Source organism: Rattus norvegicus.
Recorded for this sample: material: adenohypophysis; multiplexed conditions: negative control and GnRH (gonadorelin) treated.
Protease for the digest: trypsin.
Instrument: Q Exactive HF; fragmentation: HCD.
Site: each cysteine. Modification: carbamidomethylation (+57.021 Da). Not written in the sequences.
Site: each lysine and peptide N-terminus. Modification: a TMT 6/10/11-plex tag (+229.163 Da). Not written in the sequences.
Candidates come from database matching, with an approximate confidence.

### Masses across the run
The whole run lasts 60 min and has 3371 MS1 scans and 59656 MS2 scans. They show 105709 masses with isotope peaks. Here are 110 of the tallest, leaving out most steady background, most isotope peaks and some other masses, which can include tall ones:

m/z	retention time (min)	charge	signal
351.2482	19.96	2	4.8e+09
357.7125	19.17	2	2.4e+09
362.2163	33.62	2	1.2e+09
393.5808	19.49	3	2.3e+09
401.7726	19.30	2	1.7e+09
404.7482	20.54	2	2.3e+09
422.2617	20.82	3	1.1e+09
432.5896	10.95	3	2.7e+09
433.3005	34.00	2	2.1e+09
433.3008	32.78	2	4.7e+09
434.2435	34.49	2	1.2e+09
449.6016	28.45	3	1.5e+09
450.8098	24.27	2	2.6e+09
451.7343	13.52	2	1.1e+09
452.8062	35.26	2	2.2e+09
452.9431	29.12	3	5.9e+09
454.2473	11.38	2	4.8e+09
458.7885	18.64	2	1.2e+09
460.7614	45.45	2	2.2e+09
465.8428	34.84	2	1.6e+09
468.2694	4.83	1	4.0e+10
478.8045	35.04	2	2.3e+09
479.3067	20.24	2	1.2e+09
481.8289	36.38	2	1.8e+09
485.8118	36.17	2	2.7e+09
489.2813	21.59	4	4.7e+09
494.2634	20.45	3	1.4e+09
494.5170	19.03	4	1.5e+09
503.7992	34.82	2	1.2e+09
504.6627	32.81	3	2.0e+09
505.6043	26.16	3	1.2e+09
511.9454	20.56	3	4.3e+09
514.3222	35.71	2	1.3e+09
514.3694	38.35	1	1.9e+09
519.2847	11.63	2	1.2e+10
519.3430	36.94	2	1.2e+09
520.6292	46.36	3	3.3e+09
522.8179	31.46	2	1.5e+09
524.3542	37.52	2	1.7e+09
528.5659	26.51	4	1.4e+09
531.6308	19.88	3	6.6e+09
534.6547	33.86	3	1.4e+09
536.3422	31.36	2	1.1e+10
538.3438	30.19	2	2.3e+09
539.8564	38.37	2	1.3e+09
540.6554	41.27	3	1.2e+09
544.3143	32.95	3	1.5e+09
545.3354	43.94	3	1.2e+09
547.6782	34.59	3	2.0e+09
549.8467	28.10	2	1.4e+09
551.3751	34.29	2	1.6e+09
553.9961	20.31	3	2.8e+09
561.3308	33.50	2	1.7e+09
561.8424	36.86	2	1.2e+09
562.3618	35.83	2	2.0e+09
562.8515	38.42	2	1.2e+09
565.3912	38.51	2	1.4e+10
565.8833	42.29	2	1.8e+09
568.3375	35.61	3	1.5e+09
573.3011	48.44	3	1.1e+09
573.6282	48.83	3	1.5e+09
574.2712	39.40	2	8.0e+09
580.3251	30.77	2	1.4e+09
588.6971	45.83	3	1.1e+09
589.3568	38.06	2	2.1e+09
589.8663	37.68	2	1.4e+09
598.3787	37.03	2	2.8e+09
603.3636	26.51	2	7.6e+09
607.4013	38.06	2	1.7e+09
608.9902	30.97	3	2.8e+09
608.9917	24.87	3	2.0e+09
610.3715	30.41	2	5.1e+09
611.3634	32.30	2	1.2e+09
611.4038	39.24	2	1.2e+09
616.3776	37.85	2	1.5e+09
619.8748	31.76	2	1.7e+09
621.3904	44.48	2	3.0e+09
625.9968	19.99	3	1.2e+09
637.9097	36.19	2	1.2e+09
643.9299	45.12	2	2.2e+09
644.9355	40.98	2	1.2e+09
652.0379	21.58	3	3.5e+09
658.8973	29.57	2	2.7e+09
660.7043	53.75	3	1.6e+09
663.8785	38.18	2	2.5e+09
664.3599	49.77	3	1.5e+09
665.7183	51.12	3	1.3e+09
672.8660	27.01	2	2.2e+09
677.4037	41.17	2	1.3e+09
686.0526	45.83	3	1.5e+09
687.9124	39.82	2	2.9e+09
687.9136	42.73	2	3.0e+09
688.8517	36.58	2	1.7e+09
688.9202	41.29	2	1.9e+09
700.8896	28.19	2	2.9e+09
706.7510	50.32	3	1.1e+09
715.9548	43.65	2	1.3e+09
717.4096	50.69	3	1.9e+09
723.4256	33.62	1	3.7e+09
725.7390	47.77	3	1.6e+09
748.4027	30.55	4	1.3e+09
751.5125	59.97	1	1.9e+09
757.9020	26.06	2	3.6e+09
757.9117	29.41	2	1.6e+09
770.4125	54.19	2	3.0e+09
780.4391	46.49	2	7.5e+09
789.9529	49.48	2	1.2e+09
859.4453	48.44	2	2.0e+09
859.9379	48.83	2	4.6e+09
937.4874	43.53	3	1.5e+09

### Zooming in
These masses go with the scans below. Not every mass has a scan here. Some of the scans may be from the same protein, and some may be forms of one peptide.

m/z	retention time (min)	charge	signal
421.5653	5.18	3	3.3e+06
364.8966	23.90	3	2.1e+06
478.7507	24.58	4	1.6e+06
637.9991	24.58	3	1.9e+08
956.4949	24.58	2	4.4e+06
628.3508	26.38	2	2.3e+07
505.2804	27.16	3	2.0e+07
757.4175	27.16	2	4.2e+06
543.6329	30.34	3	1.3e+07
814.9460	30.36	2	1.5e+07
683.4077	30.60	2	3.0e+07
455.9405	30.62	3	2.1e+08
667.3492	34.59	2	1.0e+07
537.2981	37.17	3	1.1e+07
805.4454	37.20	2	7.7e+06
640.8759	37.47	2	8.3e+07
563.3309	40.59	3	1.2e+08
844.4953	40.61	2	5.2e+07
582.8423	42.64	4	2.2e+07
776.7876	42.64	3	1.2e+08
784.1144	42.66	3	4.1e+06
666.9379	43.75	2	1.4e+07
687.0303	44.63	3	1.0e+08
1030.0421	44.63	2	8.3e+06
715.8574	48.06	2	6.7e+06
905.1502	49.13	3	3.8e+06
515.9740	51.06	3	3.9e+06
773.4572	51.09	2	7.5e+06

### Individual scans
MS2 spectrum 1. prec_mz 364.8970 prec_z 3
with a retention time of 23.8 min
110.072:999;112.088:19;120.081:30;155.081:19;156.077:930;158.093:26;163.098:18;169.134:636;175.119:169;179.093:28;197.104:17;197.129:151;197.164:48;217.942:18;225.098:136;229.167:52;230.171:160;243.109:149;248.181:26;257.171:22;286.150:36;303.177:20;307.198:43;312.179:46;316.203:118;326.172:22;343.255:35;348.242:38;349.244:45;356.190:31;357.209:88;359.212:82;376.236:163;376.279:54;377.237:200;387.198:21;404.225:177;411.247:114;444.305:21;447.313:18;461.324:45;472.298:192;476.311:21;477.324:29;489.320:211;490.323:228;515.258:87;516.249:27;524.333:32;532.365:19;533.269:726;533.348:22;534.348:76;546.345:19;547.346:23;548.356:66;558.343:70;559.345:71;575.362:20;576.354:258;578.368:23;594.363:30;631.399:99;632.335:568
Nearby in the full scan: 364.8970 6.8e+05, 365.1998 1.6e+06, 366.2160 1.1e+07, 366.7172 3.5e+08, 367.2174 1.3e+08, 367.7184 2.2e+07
Peak labels: 175.12 = y(1)+, 312.18 = y(2)+, 411.25 = y(3)+, 524.33 = y(4)+, 359.21 = b(1)+, 472.30 = b(2)+, 158.09 = y(1)-NH3+, 444.31 = a(2)+, 110.07 = imm H, 112.09 = imm R-NH3, 230.17 = tag ion
What it could be:
1. ELPIVHR, 0.90
2. EIPIVHR, 0.05
Source protein: Ig gamma-2A chain C region (Igg-2a, P20760) (or a close relative)

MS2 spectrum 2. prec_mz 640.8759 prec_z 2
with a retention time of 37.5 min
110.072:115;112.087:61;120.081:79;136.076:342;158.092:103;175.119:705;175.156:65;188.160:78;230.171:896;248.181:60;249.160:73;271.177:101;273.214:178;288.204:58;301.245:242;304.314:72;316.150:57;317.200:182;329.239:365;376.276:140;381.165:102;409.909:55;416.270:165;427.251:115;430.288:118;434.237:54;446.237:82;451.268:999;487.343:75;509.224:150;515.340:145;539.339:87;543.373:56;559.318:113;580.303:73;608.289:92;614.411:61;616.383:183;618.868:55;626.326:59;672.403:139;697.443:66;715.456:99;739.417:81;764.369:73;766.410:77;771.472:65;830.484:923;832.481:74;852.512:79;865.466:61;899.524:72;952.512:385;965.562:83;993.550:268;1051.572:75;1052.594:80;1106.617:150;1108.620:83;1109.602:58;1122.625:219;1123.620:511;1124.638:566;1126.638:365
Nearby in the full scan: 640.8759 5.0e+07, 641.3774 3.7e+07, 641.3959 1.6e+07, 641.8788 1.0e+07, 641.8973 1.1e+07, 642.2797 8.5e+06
Peak labels: 175.12 = y(1)+, 288.20 = y(2)+, 451.27 = y(3)+, 766.41 = y(6)+, 952.51 = y(8)+, 329.24 = b(1)+, 416.27 = b(2)+, 515.34 = b(3)+, 616.38 = b(4)+, 715.46 = b(5)+, 830.48 = b(6)+, 993.55 = b(7)+, 158.09 = y(1)-NH3+, 271.18 = y(2)-NH3+, 434.24 = y(3)-NH3+, 697.44 = b(5)-H2O+, 301.25 = a(1)+, 487.34 = a(3)+, 316.15 = TVD internal, 112.09 = imm R-NH3, 136.08 = imm Y, 230.17 = tag ion
What it could be:
1. VSVTVDYIR, 0.99
Source protein: Staphylococcal nuclease domain-containing protein 1 (Snd1, Q66X93)

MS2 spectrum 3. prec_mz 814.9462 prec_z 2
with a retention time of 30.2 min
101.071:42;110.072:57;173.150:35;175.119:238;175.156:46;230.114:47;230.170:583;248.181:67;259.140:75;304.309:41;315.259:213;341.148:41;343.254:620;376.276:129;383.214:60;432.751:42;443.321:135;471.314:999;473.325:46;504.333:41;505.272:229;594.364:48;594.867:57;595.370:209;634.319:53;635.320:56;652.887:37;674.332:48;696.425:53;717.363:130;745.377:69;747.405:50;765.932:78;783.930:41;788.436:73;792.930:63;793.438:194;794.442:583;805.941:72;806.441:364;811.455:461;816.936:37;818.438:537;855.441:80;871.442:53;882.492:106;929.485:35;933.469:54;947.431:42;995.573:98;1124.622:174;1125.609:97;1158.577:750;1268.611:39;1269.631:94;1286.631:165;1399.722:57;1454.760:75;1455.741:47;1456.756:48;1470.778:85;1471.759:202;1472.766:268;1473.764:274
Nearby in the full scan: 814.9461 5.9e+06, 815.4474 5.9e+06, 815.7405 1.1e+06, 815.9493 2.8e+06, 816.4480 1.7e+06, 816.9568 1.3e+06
Peak labels: 175.12 = y(1)+, 505.27 = y(4)+, 634.32 = y(5)+, 747.41 = y(6)+, 818.44 = y(7)+, 933.47 = y(8)+, 1158.58 = y(10)+, 1286.63 = y(11)+, 343.25 = b(1)+, 471.31 = b(2)+, 696.43 = b(4)+, 811.46 = b(5)+, 882.49 = b(6)+, 995.57 = b(7)+, 1124.62 = b(8)+, 1454.76 = b(11)+, 259.14 = y(2)-NH3+, 1268.61 = y(11)-H2O+, 1269.63 = y(11)-NH3+, 635.32 = y(11)-NH3++, 793.44 = b(5)-H2O+, 315.26 = a(1)+, 443.32 = a(2)+, 805.94 = prec-H2O++, 806.44 = prec-NH3++, 230.11 = TQ internal, 341.15 = PQD internal, 101.07 = imm Q, 230.17 = tag ion
What it could be:
1. LQPQDALETQTR, 0.99
Source protein: mRNA cap guanine-N(7) methyltransferase (Rnmt, Q5U2U7)

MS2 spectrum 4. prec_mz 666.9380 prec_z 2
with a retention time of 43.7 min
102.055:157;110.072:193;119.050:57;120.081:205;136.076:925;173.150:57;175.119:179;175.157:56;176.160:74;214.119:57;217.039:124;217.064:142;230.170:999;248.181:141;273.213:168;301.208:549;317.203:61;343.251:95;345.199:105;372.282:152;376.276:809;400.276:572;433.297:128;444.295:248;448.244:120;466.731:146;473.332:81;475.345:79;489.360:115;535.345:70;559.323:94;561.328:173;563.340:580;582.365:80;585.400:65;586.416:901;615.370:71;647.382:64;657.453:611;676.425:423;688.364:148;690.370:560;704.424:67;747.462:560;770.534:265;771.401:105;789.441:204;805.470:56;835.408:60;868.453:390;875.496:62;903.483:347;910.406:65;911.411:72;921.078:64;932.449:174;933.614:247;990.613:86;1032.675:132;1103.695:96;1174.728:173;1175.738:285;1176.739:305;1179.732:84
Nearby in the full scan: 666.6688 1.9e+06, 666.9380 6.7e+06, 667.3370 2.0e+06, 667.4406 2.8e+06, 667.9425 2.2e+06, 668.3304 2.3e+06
Peak labels: 376.28 = y(1)+, 489.36 = y(2)+, 586.42 = y(3)+, 657.45 = y(4)+, 770.53 = y(5)+, 1032.68 = y(7)+, 301.21 = b(1)+, 400.28 = b(2)+, 563.34 = b(3)+, 676.43 = b(4)+, 747.46 = b(5)+, 273.21 = a(1)+, 372.28 = a(2)+, 535.35 = a(3)+, 136.08 = imm Y, 230.17 = tag ion
What it could be:
1. AVYIAPLK, 0.99
Source protein: Activating signal cointegrator 1 complex subunit 3 (Ascc3, F1LPQ2)

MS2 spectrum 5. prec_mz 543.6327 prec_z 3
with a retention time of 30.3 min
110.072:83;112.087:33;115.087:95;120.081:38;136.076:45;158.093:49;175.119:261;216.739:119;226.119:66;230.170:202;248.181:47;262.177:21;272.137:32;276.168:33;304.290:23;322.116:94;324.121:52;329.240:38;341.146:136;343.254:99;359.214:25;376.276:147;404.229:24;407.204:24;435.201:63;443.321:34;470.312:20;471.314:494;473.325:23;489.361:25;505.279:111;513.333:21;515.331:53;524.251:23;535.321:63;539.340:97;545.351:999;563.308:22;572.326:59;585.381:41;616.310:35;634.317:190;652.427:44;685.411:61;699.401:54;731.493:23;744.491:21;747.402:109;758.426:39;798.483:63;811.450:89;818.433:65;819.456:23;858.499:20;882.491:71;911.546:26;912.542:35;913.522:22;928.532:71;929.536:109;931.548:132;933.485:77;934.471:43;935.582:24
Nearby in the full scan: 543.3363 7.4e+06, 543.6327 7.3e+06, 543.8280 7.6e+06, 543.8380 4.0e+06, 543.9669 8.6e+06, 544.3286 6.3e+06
The same neutral mass as scan 3, at another charge and at about the same time. The peaks in common include scan 3's b(2)+, b(5)+, b(6)+, y(1)+, y(4)+, y(5)+, y(6)+ and y(7)+.
Peak labels: 175.12 = y(1)+, 276.17 = y(2)+, 404.23 = y(3)+, 505.28 = y(4)+, 634.32 = y(5)+, 747.40 = y(6)+, 818.43 = y(7)+, 343.25 = b(1)+, 471.31 = b(2)+, 811.45 = b(5)+, 882.49 = b(6)+, 158.09 = y(1)-NH3+, 616.31 = y(5)-H2O+, 443.32 = a(2)+, 341.15 = PQD internal, 112.09 = imm R-NH3, 230.17 = tag ion
What it could be:
1. LQPQDALETQTR, 0.99
Source protein: mRNA cap guanine-N(7) methyltransferase (Rnmt, Q5U2U7)

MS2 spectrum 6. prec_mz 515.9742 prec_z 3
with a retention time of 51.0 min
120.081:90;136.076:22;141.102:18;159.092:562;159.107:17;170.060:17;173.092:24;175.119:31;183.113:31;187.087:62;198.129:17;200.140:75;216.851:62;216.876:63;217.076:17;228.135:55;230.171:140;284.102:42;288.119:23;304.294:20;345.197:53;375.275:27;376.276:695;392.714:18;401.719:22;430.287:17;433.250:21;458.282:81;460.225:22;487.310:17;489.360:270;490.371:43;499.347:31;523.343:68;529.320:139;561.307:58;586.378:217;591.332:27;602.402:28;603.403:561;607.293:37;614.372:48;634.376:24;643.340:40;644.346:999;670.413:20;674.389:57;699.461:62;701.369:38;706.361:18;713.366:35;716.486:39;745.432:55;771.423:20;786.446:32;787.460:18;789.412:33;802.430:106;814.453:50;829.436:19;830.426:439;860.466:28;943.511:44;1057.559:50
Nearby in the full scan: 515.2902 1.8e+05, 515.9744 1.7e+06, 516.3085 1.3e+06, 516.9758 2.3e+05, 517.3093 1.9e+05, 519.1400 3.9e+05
Peak labels: 376.28 = y(1)+, 489.36 = y(2)+, 603.40 = y(3)+, 716.49 = y(4)+, 345.20 = b(1)+, 458.28 = b(2)+, 529.32 = b(3)+, 644.35 = b(4)+, 830.43 = b(5)+, 943.51 = b(6)+, 1057.56 = b(7)+, 586.38 = y(3)-NH3+, 699.46 = y(4)-NH3+, 430.29 = a(2)+, 802.43 = a(5)+, 200.14 = LN-CO internal, 228.14 = LN internal, 159.09 = imm W, 230.17 = tag ion
What it could be:
1. DLADWLNIK, 0.99
Source protein: Activating signal cointegrator 1 complex subunit 3 (Ascc3, F1LPQ2)

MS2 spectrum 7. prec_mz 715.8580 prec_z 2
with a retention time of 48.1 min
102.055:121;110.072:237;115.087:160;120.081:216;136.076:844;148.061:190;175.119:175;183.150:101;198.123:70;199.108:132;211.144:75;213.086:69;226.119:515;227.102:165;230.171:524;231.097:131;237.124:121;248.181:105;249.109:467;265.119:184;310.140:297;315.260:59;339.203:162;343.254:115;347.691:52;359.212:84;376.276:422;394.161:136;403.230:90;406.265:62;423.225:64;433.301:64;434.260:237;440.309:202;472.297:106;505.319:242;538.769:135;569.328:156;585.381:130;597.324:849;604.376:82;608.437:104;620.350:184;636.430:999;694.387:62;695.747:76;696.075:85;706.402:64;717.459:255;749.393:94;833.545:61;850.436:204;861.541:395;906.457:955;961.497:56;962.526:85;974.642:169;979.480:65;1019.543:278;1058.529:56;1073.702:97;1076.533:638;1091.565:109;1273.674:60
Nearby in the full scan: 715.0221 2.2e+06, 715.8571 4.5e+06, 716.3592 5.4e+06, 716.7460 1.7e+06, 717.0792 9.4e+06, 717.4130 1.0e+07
Peak labels: 148.06 = y(1)+, 249.11 = y(2)+, 434.26 = b(2)+, 597.32 = b(3)+, 906.46 = b(6)+, 1019.54 = b(7)+, 231.10 = y(2)-H2O+, 394.16 = y(3)-H2O+, 406.27 = a(2)+, 569.33 = a(3)+, 310.14 = PPD internal, 423.23 = PPDI internal, 102.06 = imm E, 120.08 = imm F, 136.08 = imm Y, 230.17 = tag ion
What it could be:
1. GFYPPDIYTE, 0.99
Source protein: Ig gamma-2A chain C region (Igg-2a, P20760)

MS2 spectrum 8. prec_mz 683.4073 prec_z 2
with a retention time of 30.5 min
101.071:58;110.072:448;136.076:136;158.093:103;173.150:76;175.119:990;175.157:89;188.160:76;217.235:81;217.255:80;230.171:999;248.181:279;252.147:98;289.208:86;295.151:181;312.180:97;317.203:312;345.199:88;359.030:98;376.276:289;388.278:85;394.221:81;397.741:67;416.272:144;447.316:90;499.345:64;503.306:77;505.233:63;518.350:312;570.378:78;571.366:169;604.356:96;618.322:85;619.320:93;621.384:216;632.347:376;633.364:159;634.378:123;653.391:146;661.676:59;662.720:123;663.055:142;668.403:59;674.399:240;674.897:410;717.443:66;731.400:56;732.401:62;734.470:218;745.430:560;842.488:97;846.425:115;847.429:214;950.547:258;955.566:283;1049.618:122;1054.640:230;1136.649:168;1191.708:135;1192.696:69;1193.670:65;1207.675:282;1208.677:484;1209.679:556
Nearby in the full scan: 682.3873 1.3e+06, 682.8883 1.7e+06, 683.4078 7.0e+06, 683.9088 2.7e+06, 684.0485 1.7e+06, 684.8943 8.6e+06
Compared with scan 1, the neutral mass is about 273.13 Da heavier. Shared peaks include scan 1's y(1)+ and y(2)+. Shifted by that mass: that scan's b(1)+ to 632.35 (b(4)+ here), b(2)+ to 745.43 (b(5)+ here).
Peak labels: 175.12 = y(1)+, 312.18 = y(2)+, 621.38 = y(5)+, 734.47 = y(6)+, 950.55 = y(8)+, 1049.62 = y(9)+, 317.20 = b(1)+, 416.27 = b(2)+, 503.31 = b(3)+, 632.35 = b(4)+, 745.43 = b(5)+, 842.49 = b(6)+, 955.57 = b(7)+, 1054.64 = b(8)+, 1191.71 = b(9)+, 158.09 = y(1)-NH3+, 295.15 = y(2)-NH3+, 394.22 = y(3)-NH3+, 604.36 = y(5)-NH3+, 717.44 = y(6)-NH3+, 289.21 = a(1)+, 388.28 = a(2)+, 674.40 = prec-H2O++, 674.90 = prec-NH3++, 110.07 = imm H, 230.17 = tag ion
What it could be:
1. SVSELPIVHR, 0.99
Source protein: Ig gamma-2A chain C region (Igg-2a, P20760)

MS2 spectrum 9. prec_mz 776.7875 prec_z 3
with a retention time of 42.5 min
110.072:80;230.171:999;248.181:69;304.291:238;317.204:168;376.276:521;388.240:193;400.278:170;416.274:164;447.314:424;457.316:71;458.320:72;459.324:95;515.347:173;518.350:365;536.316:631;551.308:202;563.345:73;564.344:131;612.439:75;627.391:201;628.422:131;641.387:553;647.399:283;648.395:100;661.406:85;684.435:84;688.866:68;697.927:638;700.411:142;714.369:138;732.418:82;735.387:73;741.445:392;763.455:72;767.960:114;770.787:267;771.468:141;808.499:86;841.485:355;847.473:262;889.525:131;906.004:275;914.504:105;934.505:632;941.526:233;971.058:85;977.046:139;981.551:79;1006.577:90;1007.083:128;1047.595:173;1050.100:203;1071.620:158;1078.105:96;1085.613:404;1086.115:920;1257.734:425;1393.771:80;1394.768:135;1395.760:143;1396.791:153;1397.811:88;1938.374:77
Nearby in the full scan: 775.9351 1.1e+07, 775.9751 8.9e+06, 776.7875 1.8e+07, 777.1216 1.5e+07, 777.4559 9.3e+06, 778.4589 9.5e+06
Peak labels: 376.28 = y(1)+, 447.31 = y(2)+, 518.35 = y(3)+, 647.40 = y(4)+, 847.47 = y(6)+, 934.51 = y(7)+, 1047.60 = y(8)+, 1257.73 = y(10)+, 889.53 = y(12)++, 971.06 = y(13)++, 1006.58 = y(14)++, 317.20 = b(1)+, 388.24 = b(2)+, 551.31 = b(3)+, 714.37 = b(4)+, 1071.62 = b(5)+, 536.32 = b(5)++, 641.39 = b(7)++, 697.93 = b(8)++, 741.45 = b(9)++, 841.49 = b(11)++, 906.00 = b(12)++, 941.53 = b(13)++, 977.05 = b(14)++, 767.96 = b(10)-H2O++, 770.79 = prec-H2O+++, 230.17 = tag ion, 1007.08 = y(14)++ isotope
What it could be:
1. SAYYKPLLSAEEAAK, 0.99
Source protein: Staphylococcal nuclease domain-containing protein 1 (Snd1, Q66X93)

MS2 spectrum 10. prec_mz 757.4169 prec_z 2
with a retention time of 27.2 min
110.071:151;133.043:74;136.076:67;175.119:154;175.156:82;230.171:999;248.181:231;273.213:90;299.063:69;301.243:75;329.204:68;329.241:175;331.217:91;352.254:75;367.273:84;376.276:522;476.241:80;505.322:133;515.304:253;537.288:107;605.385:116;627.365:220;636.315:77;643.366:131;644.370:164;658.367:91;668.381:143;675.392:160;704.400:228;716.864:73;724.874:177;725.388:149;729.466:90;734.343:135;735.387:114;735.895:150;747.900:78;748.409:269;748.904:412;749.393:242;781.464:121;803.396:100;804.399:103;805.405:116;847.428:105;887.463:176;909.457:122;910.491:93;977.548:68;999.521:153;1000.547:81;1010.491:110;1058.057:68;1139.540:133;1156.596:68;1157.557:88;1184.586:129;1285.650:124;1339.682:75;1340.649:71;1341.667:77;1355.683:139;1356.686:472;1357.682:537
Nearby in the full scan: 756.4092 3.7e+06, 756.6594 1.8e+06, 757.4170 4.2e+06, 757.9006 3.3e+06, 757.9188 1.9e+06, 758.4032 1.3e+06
Peak labels: 376.28 = y(1)+, 605.39 = y(3)+, 999.52 = y(7)+, 329.24 = b(1)+, 515.30 = b(3)+, 909.46 = b(7)+, 1010.49 = b(8)+, 301.24 = a(1)+, 748.41 = prec-H2O++, 748.90 = prec-NH3++, 230.17 = tag ion
What it could be:
1. VADISGDTQK with a sodium ion in place of a proton (+21.982 Da); the site is not settled, 0.90
Source protein: Staphylococcal nuclease domain-containing protein 1 (Snd1, Q66X93)

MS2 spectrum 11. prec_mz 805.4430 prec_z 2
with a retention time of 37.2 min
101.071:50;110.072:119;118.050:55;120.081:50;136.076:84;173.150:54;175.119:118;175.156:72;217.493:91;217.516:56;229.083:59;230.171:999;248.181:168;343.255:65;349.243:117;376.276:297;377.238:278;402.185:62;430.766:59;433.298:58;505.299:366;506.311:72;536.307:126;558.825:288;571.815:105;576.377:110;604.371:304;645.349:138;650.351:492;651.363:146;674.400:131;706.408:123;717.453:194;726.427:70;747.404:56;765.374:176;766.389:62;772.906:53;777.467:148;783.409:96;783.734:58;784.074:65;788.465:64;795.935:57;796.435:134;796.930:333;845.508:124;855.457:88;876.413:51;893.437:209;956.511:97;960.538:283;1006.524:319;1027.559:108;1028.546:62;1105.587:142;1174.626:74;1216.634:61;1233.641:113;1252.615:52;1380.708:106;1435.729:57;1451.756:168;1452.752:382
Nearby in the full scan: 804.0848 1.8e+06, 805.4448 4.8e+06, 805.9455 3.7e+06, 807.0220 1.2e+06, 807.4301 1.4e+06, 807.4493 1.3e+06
Peak labels: 376.28 = y(1)+, 536.31 = y(2)+, 650.35 = y(3)+, 765.37 = y(4)+, 893.44 = y(5)+, 1006.52 = y(6)+, 1105.59 = y(7)+, 1233.64 = y(8)+, 377.24 = b(1)+, 505.30 = b(2)+, 604.37 = b(3)+, 717.45 = b(4)+, 845.51 = b(5)+, 960.54 = b(6)+, 876.41 = y(5)-NH3+, 1216.63 = y(8)-NH3+, 349.24 = a(1)+, 576.38 = a(3)+, 796.44 = prec-H2O++, 796.93 = prec-NH3++, 101.07 = imm Q, 120.08 = imm F, 230.17 = tag ion
What it could be:
1. FQVLQDNCK, 0.99
Source protein: Activating signal cointegrator 1 complex subunit 3 (Ascc3, F1LPQ2)

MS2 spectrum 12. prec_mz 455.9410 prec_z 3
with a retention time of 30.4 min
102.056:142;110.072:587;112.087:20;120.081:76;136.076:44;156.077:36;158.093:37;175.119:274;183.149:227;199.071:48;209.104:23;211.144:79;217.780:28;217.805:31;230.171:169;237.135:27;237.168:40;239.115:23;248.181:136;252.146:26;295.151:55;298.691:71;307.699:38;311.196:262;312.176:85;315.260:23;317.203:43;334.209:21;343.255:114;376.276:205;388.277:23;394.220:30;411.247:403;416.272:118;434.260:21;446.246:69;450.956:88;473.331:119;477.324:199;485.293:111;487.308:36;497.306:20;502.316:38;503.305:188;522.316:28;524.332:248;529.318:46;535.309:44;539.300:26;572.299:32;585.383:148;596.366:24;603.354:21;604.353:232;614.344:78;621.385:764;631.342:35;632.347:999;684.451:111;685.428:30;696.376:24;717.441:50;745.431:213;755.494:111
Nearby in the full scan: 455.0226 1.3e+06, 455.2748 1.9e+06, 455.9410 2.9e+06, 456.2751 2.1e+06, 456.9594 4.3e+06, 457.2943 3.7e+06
The same neutral mass as scan 8, in a different charge state and at about the same time. The peaks in common include that scan's b(1)+, b(2)+, b(3)+, b(4)+, b(5)+, y(1)+, y(2)+ and y(5)+.
Peak labels: 175.12 = y(1)+, 312.18 = y(2)+, 411.25 = y(3)+, 524.33 = y(4)+, 621.39 = y(5)+, 311.20 = y(5)++, 317.20 = b(1)+, 416.27 = b(2)+, 503.31 = b(3)+, 632.35 = b(4)+, 745.43 = b(5)+, 158.09 = y(1)-NH3+, 295.15 = y(2)-NH3+, 394.22 = y(3)-NH3+, 604.35 = y(5)-NH3+, 717.44 = y(6)-NH3+, 485.29 = b(3)-H2O+, 388.28 = a(2)+, 183.15 = LP-CO internal, 211.14 = LP internal, 237.14 = VH internal, 102.06 = imm E, 110.07 = imm H, 112.09 = imm R-NH3, 230.17 = tag ion
What it could be:
1. SVSELPIVHR, 0.99
Source protein: Ig gamma-2A chain C region (Igg-2a, P20760)

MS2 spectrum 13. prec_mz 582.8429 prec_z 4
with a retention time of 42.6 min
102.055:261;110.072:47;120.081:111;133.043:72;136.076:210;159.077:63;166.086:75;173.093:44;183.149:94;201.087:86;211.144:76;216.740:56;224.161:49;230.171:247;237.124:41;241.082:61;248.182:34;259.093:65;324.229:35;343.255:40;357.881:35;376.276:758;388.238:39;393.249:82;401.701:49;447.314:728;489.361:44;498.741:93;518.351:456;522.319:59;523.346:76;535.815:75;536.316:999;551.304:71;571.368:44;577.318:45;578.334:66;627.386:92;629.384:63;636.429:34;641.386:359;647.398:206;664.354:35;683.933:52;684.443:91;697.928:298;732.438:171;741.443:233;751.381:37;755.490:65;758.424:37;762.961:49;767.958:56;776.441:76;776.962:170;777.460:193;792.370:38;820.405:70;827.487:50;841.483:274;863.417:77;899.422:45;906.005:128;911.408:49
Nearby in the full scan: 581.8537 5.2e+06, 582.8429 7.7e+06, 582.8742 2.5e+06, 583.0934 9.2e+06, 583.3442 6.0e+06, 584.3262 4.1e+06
Same neutral mass as scan 9, in a different charge state and at about the same time. Shared peaks include that scan's b(8)++, b(9)++, b(11)++, b(12)++, y(1)+, y(2)+, y(3)+ and y(4)+.
Peak labels: 376.28 = y(1)+, 447.31 = y(2)+, 224.16 = y(2)++, 518.35 = y(3)+, 647.40 = y(4)+, 776.44 = y(5)+, 388.24 = b(2)+, 551.30 = b(3)+, 536.32 = b(5)++, 641.39 = b(7)++, 697.93 = b(8)++, 741.44 = b(9)++, 776.96 = b(10)++, 841.48 = b(11)++, 906.01 = b(12)++, 629.38 = y(4)-H2O+, 758.42 = y(5)-H2O+, 732.44 = b(9)-H2O++, 767.96 = b(10)-H2O++, 578.33 = prec-H2O++++, 159.08 = SA internal, 173.09 = AE-CO internal, 183.15 = PL-CO internal, 201.09 = AE internal, 211.14 = PL internal, 241.08 = EE-H2O internal, 259.09 = EE internal, 324.23 = PLL internal, 102.06 = imm E, 136.08 = imm Y, 230.17 = tag ion, 777.46 = b(10)++ isotope
What it could be:
1. SAYYKPLLSAEEAAK, 0.99
Source protein: Staphylococcal nuclease domain-containing protein 1 (Snd1, Q66X93)

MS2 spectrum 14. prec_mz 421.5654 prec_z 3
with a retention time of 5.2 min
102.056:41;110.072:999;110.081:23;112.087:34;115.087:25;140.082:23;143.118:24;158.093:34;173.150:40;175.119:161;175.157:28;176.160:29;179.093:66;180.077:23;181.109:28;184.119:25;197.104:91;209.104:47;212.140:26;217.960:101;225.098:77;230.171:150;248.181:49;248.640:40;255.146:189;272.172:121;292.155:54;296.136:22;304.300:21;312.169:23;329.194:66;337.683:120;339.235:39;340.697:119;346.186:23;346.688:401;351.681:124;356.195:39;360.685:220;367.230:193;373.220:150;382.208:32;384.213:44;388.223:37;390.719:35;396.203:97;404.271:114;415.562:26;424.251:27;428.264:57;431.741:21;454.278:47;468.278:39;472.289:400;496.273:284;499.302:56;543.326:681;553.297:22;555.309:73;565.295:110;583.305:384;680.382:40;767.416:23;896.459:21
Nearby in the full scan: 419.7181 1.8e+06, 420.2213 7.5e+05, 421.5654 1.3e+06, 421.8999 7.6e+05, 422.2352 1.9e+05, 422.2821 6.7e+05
Peak labels: 175.12 = y(1)+, 272.17 = y(2)+, 373.22 = y(3)+, 472.29 = y(4)+, 543.33 = y(5)+, 680.38 = y(6)+, 340.70 = y(6)++, 767.42 = y(7)+, 384.21 = y(7)++, 896.46 = y(8)+, 367.23 = b(1)+, 184.12 = b(1)++, 496.27 = b(2)+, 248.64 = b(2)++, 583.31 = b(3)+, 292.16 = b(3)++, 360.69 = b(4)++, 396.20 = b(5)++, 158.09 = y(1)-NH3+, 255.15 = y(2)-NH3+, 356.20 = y(3)-NH3+, 454.28 = y(4)-H2O+, 565.30 = b(3)-H2O+, 351.68 = b(4)-H2O++, 339.24 = a(1)+, 468.28 = a(2)+, 555.31 = a(3)+, 415.56 = prec-H2O+++, 181.11 = HA-CO internal, 197.10 = SH-CO internal, 209.10 = HA internal, 225.10 = SH internal, 296.14 = SHA internal, 102.06 = imm E, 110.07 = imm H, 112.09 = imm R-NH3, 230.17 = tag ion
What it could be:
1. HESHAVTPR, 0.99
Source protein: Activating signal cointegrator 1 complex subunit 3 (Ascc3, F1LPQ2)

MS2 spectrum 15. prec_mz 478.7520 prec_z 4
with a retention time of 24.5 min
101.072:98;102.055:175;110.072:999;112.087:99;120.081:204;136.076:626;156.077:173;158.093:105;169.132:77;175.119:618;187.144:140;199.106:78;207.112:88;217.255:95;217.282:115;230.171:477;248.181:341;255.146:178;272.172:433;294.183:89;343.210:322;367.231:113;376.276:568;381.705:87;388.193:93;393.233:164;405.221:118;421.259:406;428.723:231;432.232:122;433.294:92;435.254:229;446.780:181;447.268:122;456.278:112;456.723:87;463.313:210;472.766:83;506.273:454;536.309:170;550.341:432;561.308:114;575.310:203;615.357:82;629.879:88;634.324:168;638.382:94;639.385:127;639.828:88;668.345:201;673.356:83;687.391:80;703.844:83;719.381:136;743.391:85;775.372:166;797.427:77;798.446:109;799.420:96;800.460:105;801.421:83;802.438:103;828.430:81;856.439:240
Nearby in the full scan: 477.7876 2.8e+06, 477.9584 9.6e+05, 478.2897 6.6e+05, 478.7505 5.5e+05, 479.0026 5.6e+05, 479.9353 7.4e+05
Peak labels: 175.12 = y(1)+, 272.17 = y(2)+, 343.21 = y(3)+, 506.27 = y(4)+, 432.23 = b(2)+, 719.38 = b(5)+, 856.44 = b(6)+, 428.72 = b(6)++, 575.31 = b(9)++, 639.83 = b(10)++, 668.35 = b(11)++, 158.09 = y(1)-NH3+, 255.15 = y(2)-NH3+, 294.18 = PPV internal, 102.06 = imm E, 110.07 = imm H, 112.09 = imm R-NH3, 136.08 = imm Y, 230.17 = tag ion
What it could be:
1. SDISSHPPVEGAYAPR, 0.99
Source protein: Staphylococcal nuclease domain-containing protein 1 (Snd1, Q66X93)

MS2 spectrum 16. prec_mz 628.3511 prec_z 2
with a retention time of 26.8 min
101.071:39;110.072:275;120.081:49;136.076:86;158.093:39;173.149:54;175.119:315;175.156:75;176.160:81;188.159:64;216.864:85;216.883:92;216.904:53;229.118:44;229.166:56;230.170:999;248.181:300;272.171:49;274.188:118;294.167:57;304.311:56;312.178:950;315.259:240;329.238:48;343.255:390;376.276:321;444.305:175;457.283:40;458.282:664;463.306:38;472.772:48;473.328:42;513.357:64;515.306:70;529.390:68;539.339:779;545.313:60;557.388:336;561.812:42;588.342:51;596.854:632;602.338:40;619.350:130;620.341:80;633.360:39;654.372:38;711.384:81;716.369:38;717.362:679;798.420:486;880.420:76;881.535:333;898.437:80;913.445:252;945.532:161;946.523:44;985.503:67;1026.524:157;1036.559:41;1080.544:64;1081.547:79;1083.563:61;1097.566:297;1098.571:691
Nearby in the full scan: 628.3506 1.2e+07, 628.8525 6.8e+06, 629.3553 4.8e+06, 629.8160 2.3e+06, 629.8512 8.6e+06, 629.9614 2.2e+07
Peak labels: 376.28 = y(1)+, 539.34 = y(2)+, 654.37 = y(3)+, 711.38 = y(4)+, 798.42 = y(5)+, 913.45 = y(6)+, 343.26 = b(1)+, 458.28 = b(2)+, 545.31 = b(3)+, 602.34 = b(4)+, 717.36 = b(5)+, 880.42 = b(6)+, 315.26 = a(1)+, 619.35 = prec-H2O++, 136.08 = imm Y, 230.17 = tag ion
What it could be:
1. LN(+0.98)SGDYK, 0.99
Source protein: Staphylococcal nuclease domain-containing protein 1 (Snd1, Q66X93)

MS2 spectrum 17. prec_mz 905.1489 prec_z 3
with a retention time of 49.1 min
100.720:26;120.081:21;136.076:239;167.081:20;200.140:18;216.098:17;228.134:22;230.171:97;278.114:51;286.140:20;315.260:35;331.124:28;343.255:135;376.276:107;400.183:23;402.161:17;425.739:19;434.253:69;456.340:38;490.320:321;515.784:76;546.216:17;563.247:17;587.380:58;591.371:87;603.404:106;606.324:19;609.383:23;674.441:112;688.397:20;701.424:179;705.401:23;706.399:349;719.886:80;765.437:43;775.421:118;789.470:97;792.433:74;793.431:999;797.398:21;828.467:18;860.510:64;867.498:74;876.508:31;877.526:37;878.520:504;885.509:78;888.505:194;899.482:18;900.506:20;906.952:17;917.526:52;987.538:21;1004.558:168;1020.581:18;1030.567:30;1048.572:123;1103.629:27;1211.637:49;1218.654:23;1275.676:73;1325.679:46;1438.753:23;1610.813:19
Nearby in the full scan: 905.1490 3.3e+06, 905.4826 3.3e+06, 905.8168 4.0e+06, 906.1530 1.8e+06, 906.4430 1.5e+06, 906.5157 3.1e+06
Peak labels: 376.28 = y(1)+, 490.32 = y(2)+, 603.40 = y(3)+, 674.44 = y(4)+, 789.47 = y(5)+, 917.53 = y(6)+, 1004.56 = y(7)+, 1103.63 = y(8)+, 1218.65 = y(9)+, 1275.68 = y(10)+, 343.26 = b(1)+, 456.34 = b(2)+, 587.38 = b(3)+, 701.42 = b(4)+, 885.51 = b(6)+, 1048.57 = b(7)+, 1211.64 = b(8)+, 1325.68 = b(9)+, 1438.75 = b(10)+, 1610.81 = b(12)+, 900.51 = y(6)-NH3+, 987.54 = y(7)-NH3+, 867.50 = b(6)-H2O+, 1030.57 = b(7)-H2O+, 315.26 = a(1)+, 1020.58 = a(7)+, 899.48 = prec-NH3+++, 200.14 = NL-CO internal, 216.10 = SQ internal, 228.13 = NL internal, 278.11 = YN internal, 286.14 = LGD internal, 331.12 = SQD internal, 400.18 = NLGD internal, 402.16 = SQDA internal, 136.08 = imm Y, 230.17 = tag ion
What it could be:
1. LIMNPSYYNLGDVSQDAINK, 0.99
Source protein: Activating signal cointegrator 1 complex subunit 3 (Ascc3, F1LPQ2)

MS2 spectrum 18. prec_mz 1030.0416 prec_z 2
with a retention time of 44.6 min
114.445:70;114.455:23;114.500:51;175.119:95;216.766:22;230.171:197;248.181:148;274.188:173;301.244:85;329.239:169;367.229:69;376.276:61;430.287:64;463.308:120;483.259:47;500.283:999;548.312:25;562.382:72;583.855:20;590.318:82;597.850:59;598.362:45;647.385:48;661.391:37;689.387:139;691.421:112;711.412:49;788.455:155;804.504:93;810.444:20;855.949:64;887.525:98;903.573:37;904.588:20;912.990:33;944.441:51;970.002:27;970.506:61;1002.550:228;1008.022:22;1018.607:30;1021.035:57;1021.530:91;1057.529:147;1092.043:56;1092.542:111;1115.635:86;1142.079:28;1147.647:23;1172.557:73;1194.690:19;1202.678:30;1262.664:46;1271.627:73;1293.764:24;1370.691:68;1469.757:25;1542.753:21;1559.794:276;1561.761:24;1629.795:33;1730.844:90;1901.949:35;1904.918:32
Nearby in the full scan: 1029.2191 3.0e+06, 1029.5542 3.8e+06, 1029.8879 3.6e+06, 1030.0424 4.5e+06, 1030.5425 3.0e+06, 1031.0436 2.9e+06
Peak labels: 175.12 = y(1)+, 274.19 = y(2)+, 500.28 = y(4)+, 944.44 = y(8)+, 1057.53 = y(9)+, 1172.56 = y(10)+, 1271.63 = y(11)+, 1370.69 = y(12)+, 1469.76 = y(13)+, 1629.80 = y(14)+, 1730.84 = y(15)+, 329.24 = b(1)+, 430.29 = b(2)+, 590.32 = b(3)+, 689.39 = b(4)+, 788.46 = b(5)+, 887.53 = b(6)+, 1002.55 = b(7)+, 1115.64 = b(8)+, 1202.68 = b(9)+, 1559.79 = b(12)+, 483.26 = y(4)-NH3+, 301.24 = a(1)+, 661.39 = a(4)+, 1021.04 = prec-H2O++, 1021.53 = prec-NH3++, 230.17 = tag ion
What it could be:
1. VTCVVVDISQNDPEVR, 0.99
Source protein: Ig gamma-2A chain C region (Igg-2a, P20760)

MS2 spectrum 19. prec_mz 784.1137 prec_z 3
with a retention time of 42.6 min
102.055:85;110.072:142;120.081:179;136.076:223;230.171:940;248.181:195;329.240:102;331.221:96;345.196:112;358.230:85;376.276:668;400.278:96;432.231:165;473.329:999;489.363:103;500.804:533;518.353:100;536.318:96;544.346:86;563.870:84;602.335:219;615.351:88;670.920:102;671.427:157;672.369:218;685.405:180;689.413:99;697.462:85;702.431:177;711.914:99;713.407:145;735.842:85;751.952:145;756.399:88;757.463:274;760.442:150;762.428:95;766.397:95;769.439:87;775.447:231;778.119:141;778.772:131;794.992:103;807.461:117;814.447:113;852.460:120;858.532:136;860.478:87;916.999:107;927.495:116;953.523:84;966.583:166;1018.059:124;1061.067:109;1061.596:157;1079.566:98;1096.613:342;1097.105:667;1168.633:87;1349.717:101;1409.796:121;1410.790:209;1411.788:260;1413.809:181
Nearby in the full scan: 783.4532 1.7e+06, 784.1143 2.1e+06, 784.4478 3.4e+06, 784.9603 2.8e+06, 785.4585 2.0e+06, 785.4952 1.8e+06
Peak labels: 376.28 = y(1)+, 518.35 = y(3)+, 536.32 = b(5)++, 917.00 = b(12)++, 689.41 = b(8)-NH3++, 778.12 = prec-H2O+++, 102.06 = imm E, 136.08 = imm Y, 230.17 = tag ion
What it could be:
1. SAYYKPLLSAEEAAK + a sodium ion in place of a proton (+21.982 Da) (site open), 0.30
Source protein: Staphylococcal nuclease domain-containing protein 1 (Snd1, Q66X93), if the peptide is right

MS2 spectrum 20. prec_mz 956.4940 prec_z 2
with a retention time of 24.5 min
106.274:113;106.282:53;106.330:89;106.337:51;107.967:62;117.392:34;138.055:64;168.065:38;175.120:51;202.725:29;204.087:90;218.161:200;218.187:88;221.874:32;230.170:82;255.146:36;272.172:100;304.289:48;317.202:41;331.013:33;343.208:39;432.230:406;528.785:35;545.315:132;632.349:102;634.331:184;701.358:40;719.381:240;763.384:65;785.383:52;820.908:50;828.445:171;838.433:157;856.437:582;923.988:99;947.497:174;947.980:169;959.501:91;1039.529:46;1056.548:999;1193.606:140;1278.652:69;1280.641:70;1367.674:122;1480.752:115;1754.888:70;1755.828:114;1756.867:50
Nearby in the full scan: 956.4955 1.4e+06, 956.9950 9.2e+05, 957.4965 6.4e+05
The same neutral mass as scan 15, in a different charge state and at about the same time. Shared peaks include that scan's b(2)+, b(5)+, b(6)+, y(1)+, y(2)+ and y(3)+.
Peak labels: 175.12 = y(1)+, 272.17 = y(2)+, 343.21 = y(3)+, 634.33 = y(6)+, 763.38 = y(7)+, 959.50 = y(9)+, 1056.55 = y(10)+, 528.79 = y(10)++, 1193.61 = y(11)+, 1280.64 = y(12)+, 1367.67 = y(13)+, 1480.75 = y(14)+, 317.20 = b(1)+, 432.23 = b(2)+, 545.32 = b(3)+, 632.35 = b(4)+, 719.38 = b(5)+, 856.44 = b(6)+, 1278.65 = b(10)+, 785.38 = b(13)++, 820.91 = b(14)++, 255.15 = y(2)-NH3+, 1039.53 = y(10)-NH3+, 701.36 = b(5)-H2O+, 838.43 = b(6)-H2O+, 828.45 = a(6)+, 947.50 = prec-H2O++, 947.98 = prec-NH3++, 230.17 = tag ion
What it could be:
1. SDISSHPPVEGAYAPR, 0.99
Source protein: Staphylococcal nuclease domain-containing protein 1 (Snd1, Q66X93)

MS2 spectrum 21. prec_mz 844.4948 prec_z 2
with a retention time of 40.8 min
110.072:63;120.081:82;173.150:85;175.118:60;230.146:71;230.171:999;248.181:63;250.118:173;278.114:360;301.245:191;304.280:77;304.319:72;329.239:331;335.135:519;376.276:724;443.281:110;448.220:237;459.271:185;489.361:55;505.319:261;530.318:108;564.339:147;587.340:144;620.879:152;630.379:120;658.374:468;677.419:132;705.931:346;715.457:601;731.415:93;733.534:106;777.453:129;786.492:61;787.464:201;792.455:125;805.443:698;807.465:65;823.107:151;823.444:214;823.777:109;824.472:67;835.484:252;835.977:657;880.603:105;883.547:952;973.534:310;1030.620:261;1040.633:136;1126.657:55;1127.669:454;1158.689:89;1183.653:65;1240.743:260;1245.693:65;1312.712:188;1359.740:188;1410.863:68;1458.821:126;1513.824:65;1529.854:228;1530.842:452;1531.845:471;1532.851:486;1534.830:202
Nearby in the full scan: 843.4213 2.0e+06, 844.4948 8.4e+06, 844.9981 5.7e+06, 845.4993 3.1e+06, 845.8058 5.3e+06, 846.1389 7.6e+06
Peak labels: 376.28 = y(1)+, 505.32 = y(2)+, 715.46 = y(4)+, 786.49 = y(5)+, 883.55 = y(6)+, 1030.62 = y(7)+, 1158.69 = y(9)+, 1245.69 = y(10)+, 1359.74 = y(11)+, 329.24 = b(1)+, 443.28 = b(2)+, 530.32 = b(3)+, 587.34 = b(4)+, 658.37 = b(5)+, 805.44 = b(6)+, 973.53 = b(8)+, 1183.65 = b(10)+, 1312.71 = b(11)+, 301.25 = a(1)+, 630.38 = a(5)+, 835.48 = prec-H2O++, 835.98 = prec-NH3++, 120.08 = imm F, 230.17 = tag ion
What it could be:
1. VNSGAFPAPIEK, 0.99
Source protein: Ig gamma-2A chain C region (Igg-2a, P20760)

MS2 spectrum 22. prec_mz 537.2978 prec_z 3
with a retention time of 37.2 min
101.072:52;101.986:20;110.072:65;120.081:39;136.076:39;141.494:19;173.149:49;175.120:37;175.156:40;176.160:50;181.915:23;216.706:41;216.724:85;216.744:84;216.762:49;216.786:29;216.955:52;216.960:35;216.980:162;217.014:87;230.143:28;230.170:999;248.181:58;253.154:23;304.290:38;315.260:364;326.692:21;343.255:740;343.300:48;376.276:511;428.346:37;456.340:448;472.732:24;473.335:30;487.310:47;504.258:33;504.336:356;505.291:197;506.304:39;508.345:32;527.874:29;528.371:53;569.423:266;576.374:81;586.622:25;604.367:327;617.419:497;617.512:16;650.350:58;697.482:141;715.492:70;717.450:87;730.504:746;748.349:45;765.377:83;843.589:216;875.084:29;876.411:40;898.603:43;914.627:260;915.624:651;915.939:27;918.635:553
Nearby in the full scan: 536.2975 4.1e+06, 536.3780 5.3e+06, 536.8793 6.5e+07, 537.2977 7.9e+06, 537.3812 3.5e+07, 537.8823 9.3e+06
The same neutral mass as scan 11, in a different charge state and at about the same time. The peaks in common include scan 11's b(3)+, b(4)+, y(1)+, y(3)+ and y(4)+.
Peak labels: 376.28 = y(1)+, 650.35 = y(3)+, 765.38 = y(4)+, 604.37 = b(3)+, 717.45 = b(4)+, 748.35 = y(4)-NH3+, 876.41 = y(5)-NH3+, 576.37 = a(3)+, 101.07 = imm Q, 120.08 = imm F, 230.17 = tag ion
What it could be:
1. FQVLQDNCK, 0.99
Source protein: Activating signal cointegrator 1 complex subunit 3 (Ascc3, F1LPQ2)

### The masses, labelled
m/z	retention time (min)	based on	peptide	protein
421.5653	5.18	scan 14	HESHAVTPR	Ascc3
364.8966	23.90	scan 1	ELPIVHR	Igg-2a (or a close relative)
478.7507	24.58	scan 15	SDISSHPPVEGAYAPR	Snd1
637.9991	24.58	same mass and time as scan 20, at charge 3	SDISSHPPVEGAYAPR	Snd1
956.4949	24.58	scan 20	SDISSHPPVEGAYAPR	Snd1
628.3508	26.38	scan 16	LN(+0.98)SGDYK	Snd1
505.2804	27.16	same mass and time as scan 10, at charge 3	VADISGDTQK with a sodium ion in place of a proton (+21.982 Da) (unlocalised)	Snd1
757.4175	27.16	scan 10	VADISGDTQK plus a sodium ion in place of a proton (+21.982 Da), site not determined	Snd1
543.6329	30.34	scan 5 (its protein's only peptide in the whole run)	LQPQDALETQTR	Rnmt (rests on one peptide)
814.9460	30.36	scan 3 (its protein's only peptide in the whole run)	LQPQDALETQTR	Rnmt (rests on one peptide)
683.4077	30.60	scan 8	SVSELPIVHR	Igg-2a
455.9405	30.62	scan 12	SVSELPIVHR	Igg-2a
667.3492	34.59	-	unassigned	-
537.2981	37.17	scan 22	FQVLQDNCK	Ascc3
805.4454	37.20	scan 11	FQVLQDNCK	Ascc3
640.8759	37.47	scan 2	VSVTVDYIR	Snd1
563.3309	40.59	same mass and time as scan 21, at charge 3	VNSGAFPAPIEK	Igg-2a
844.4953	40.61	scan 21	VNSGAFPAPIEK	Igg-2a
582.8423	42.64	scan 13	SAYYKPLLSAEEAAK	Snd1
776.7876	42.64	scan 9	SAYYKPLLSAEEAAK	Snd1
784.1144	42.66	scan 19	SAYYKPLLSAEEAAK, carrying a sodium ion in place of a proton (+21.982 Da) at an undetermined site (only a guess)	Snd1, if the peptide is right
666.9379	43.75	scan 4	AVYIAPLK	Ascc3
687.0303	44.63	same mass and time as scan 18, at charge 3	VTCVVVDISQNDPEVR	Igg-2a
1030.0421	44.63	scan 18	VTCVVVDISQNDPEVR	Igg-2a
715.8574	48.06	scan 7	GFYPPDIYTE	Igg-2a
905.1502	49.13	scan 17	LIMNPSYYNLGDVSQDAINK	Ascc3
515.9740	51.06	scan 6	DLADWLNIK	Ascc3
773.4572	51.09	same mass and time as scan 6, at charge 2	DLADWLNIK	Ascc3

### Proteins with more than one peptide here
- Scans 1, 7, 8, 12, 18 and 21: 5 peptides of Ig gamma-2A chain C region (Igg-2a, P20760). These scans cover residues 134-149, 177-186, 198-209 and 246-255 of its 322 residues. 1 of the peptides could also come from a close relative.
- Scans 2, 9, 10, 13, 15, 16 and 20: 5 peptides of Staphylococcal nuclease domain-containing protein 1 (Snd1, Q66X93). These scans cover residues 359-365, 414-422, 503-512, 636-650 and 715-730 of its 909 residues. Scan 19 may belong here too.
- Scans 4, 6, 11, 14, 17 and 22: 5 peptides of Activating signal cointegrator 1 complex subunit 3 (Ascc3, F1LPQ2). These scans cover residues 303-311, 1376-1383, 1499-1507, 1763-1782 and 2098-2106 of its 2197 residues.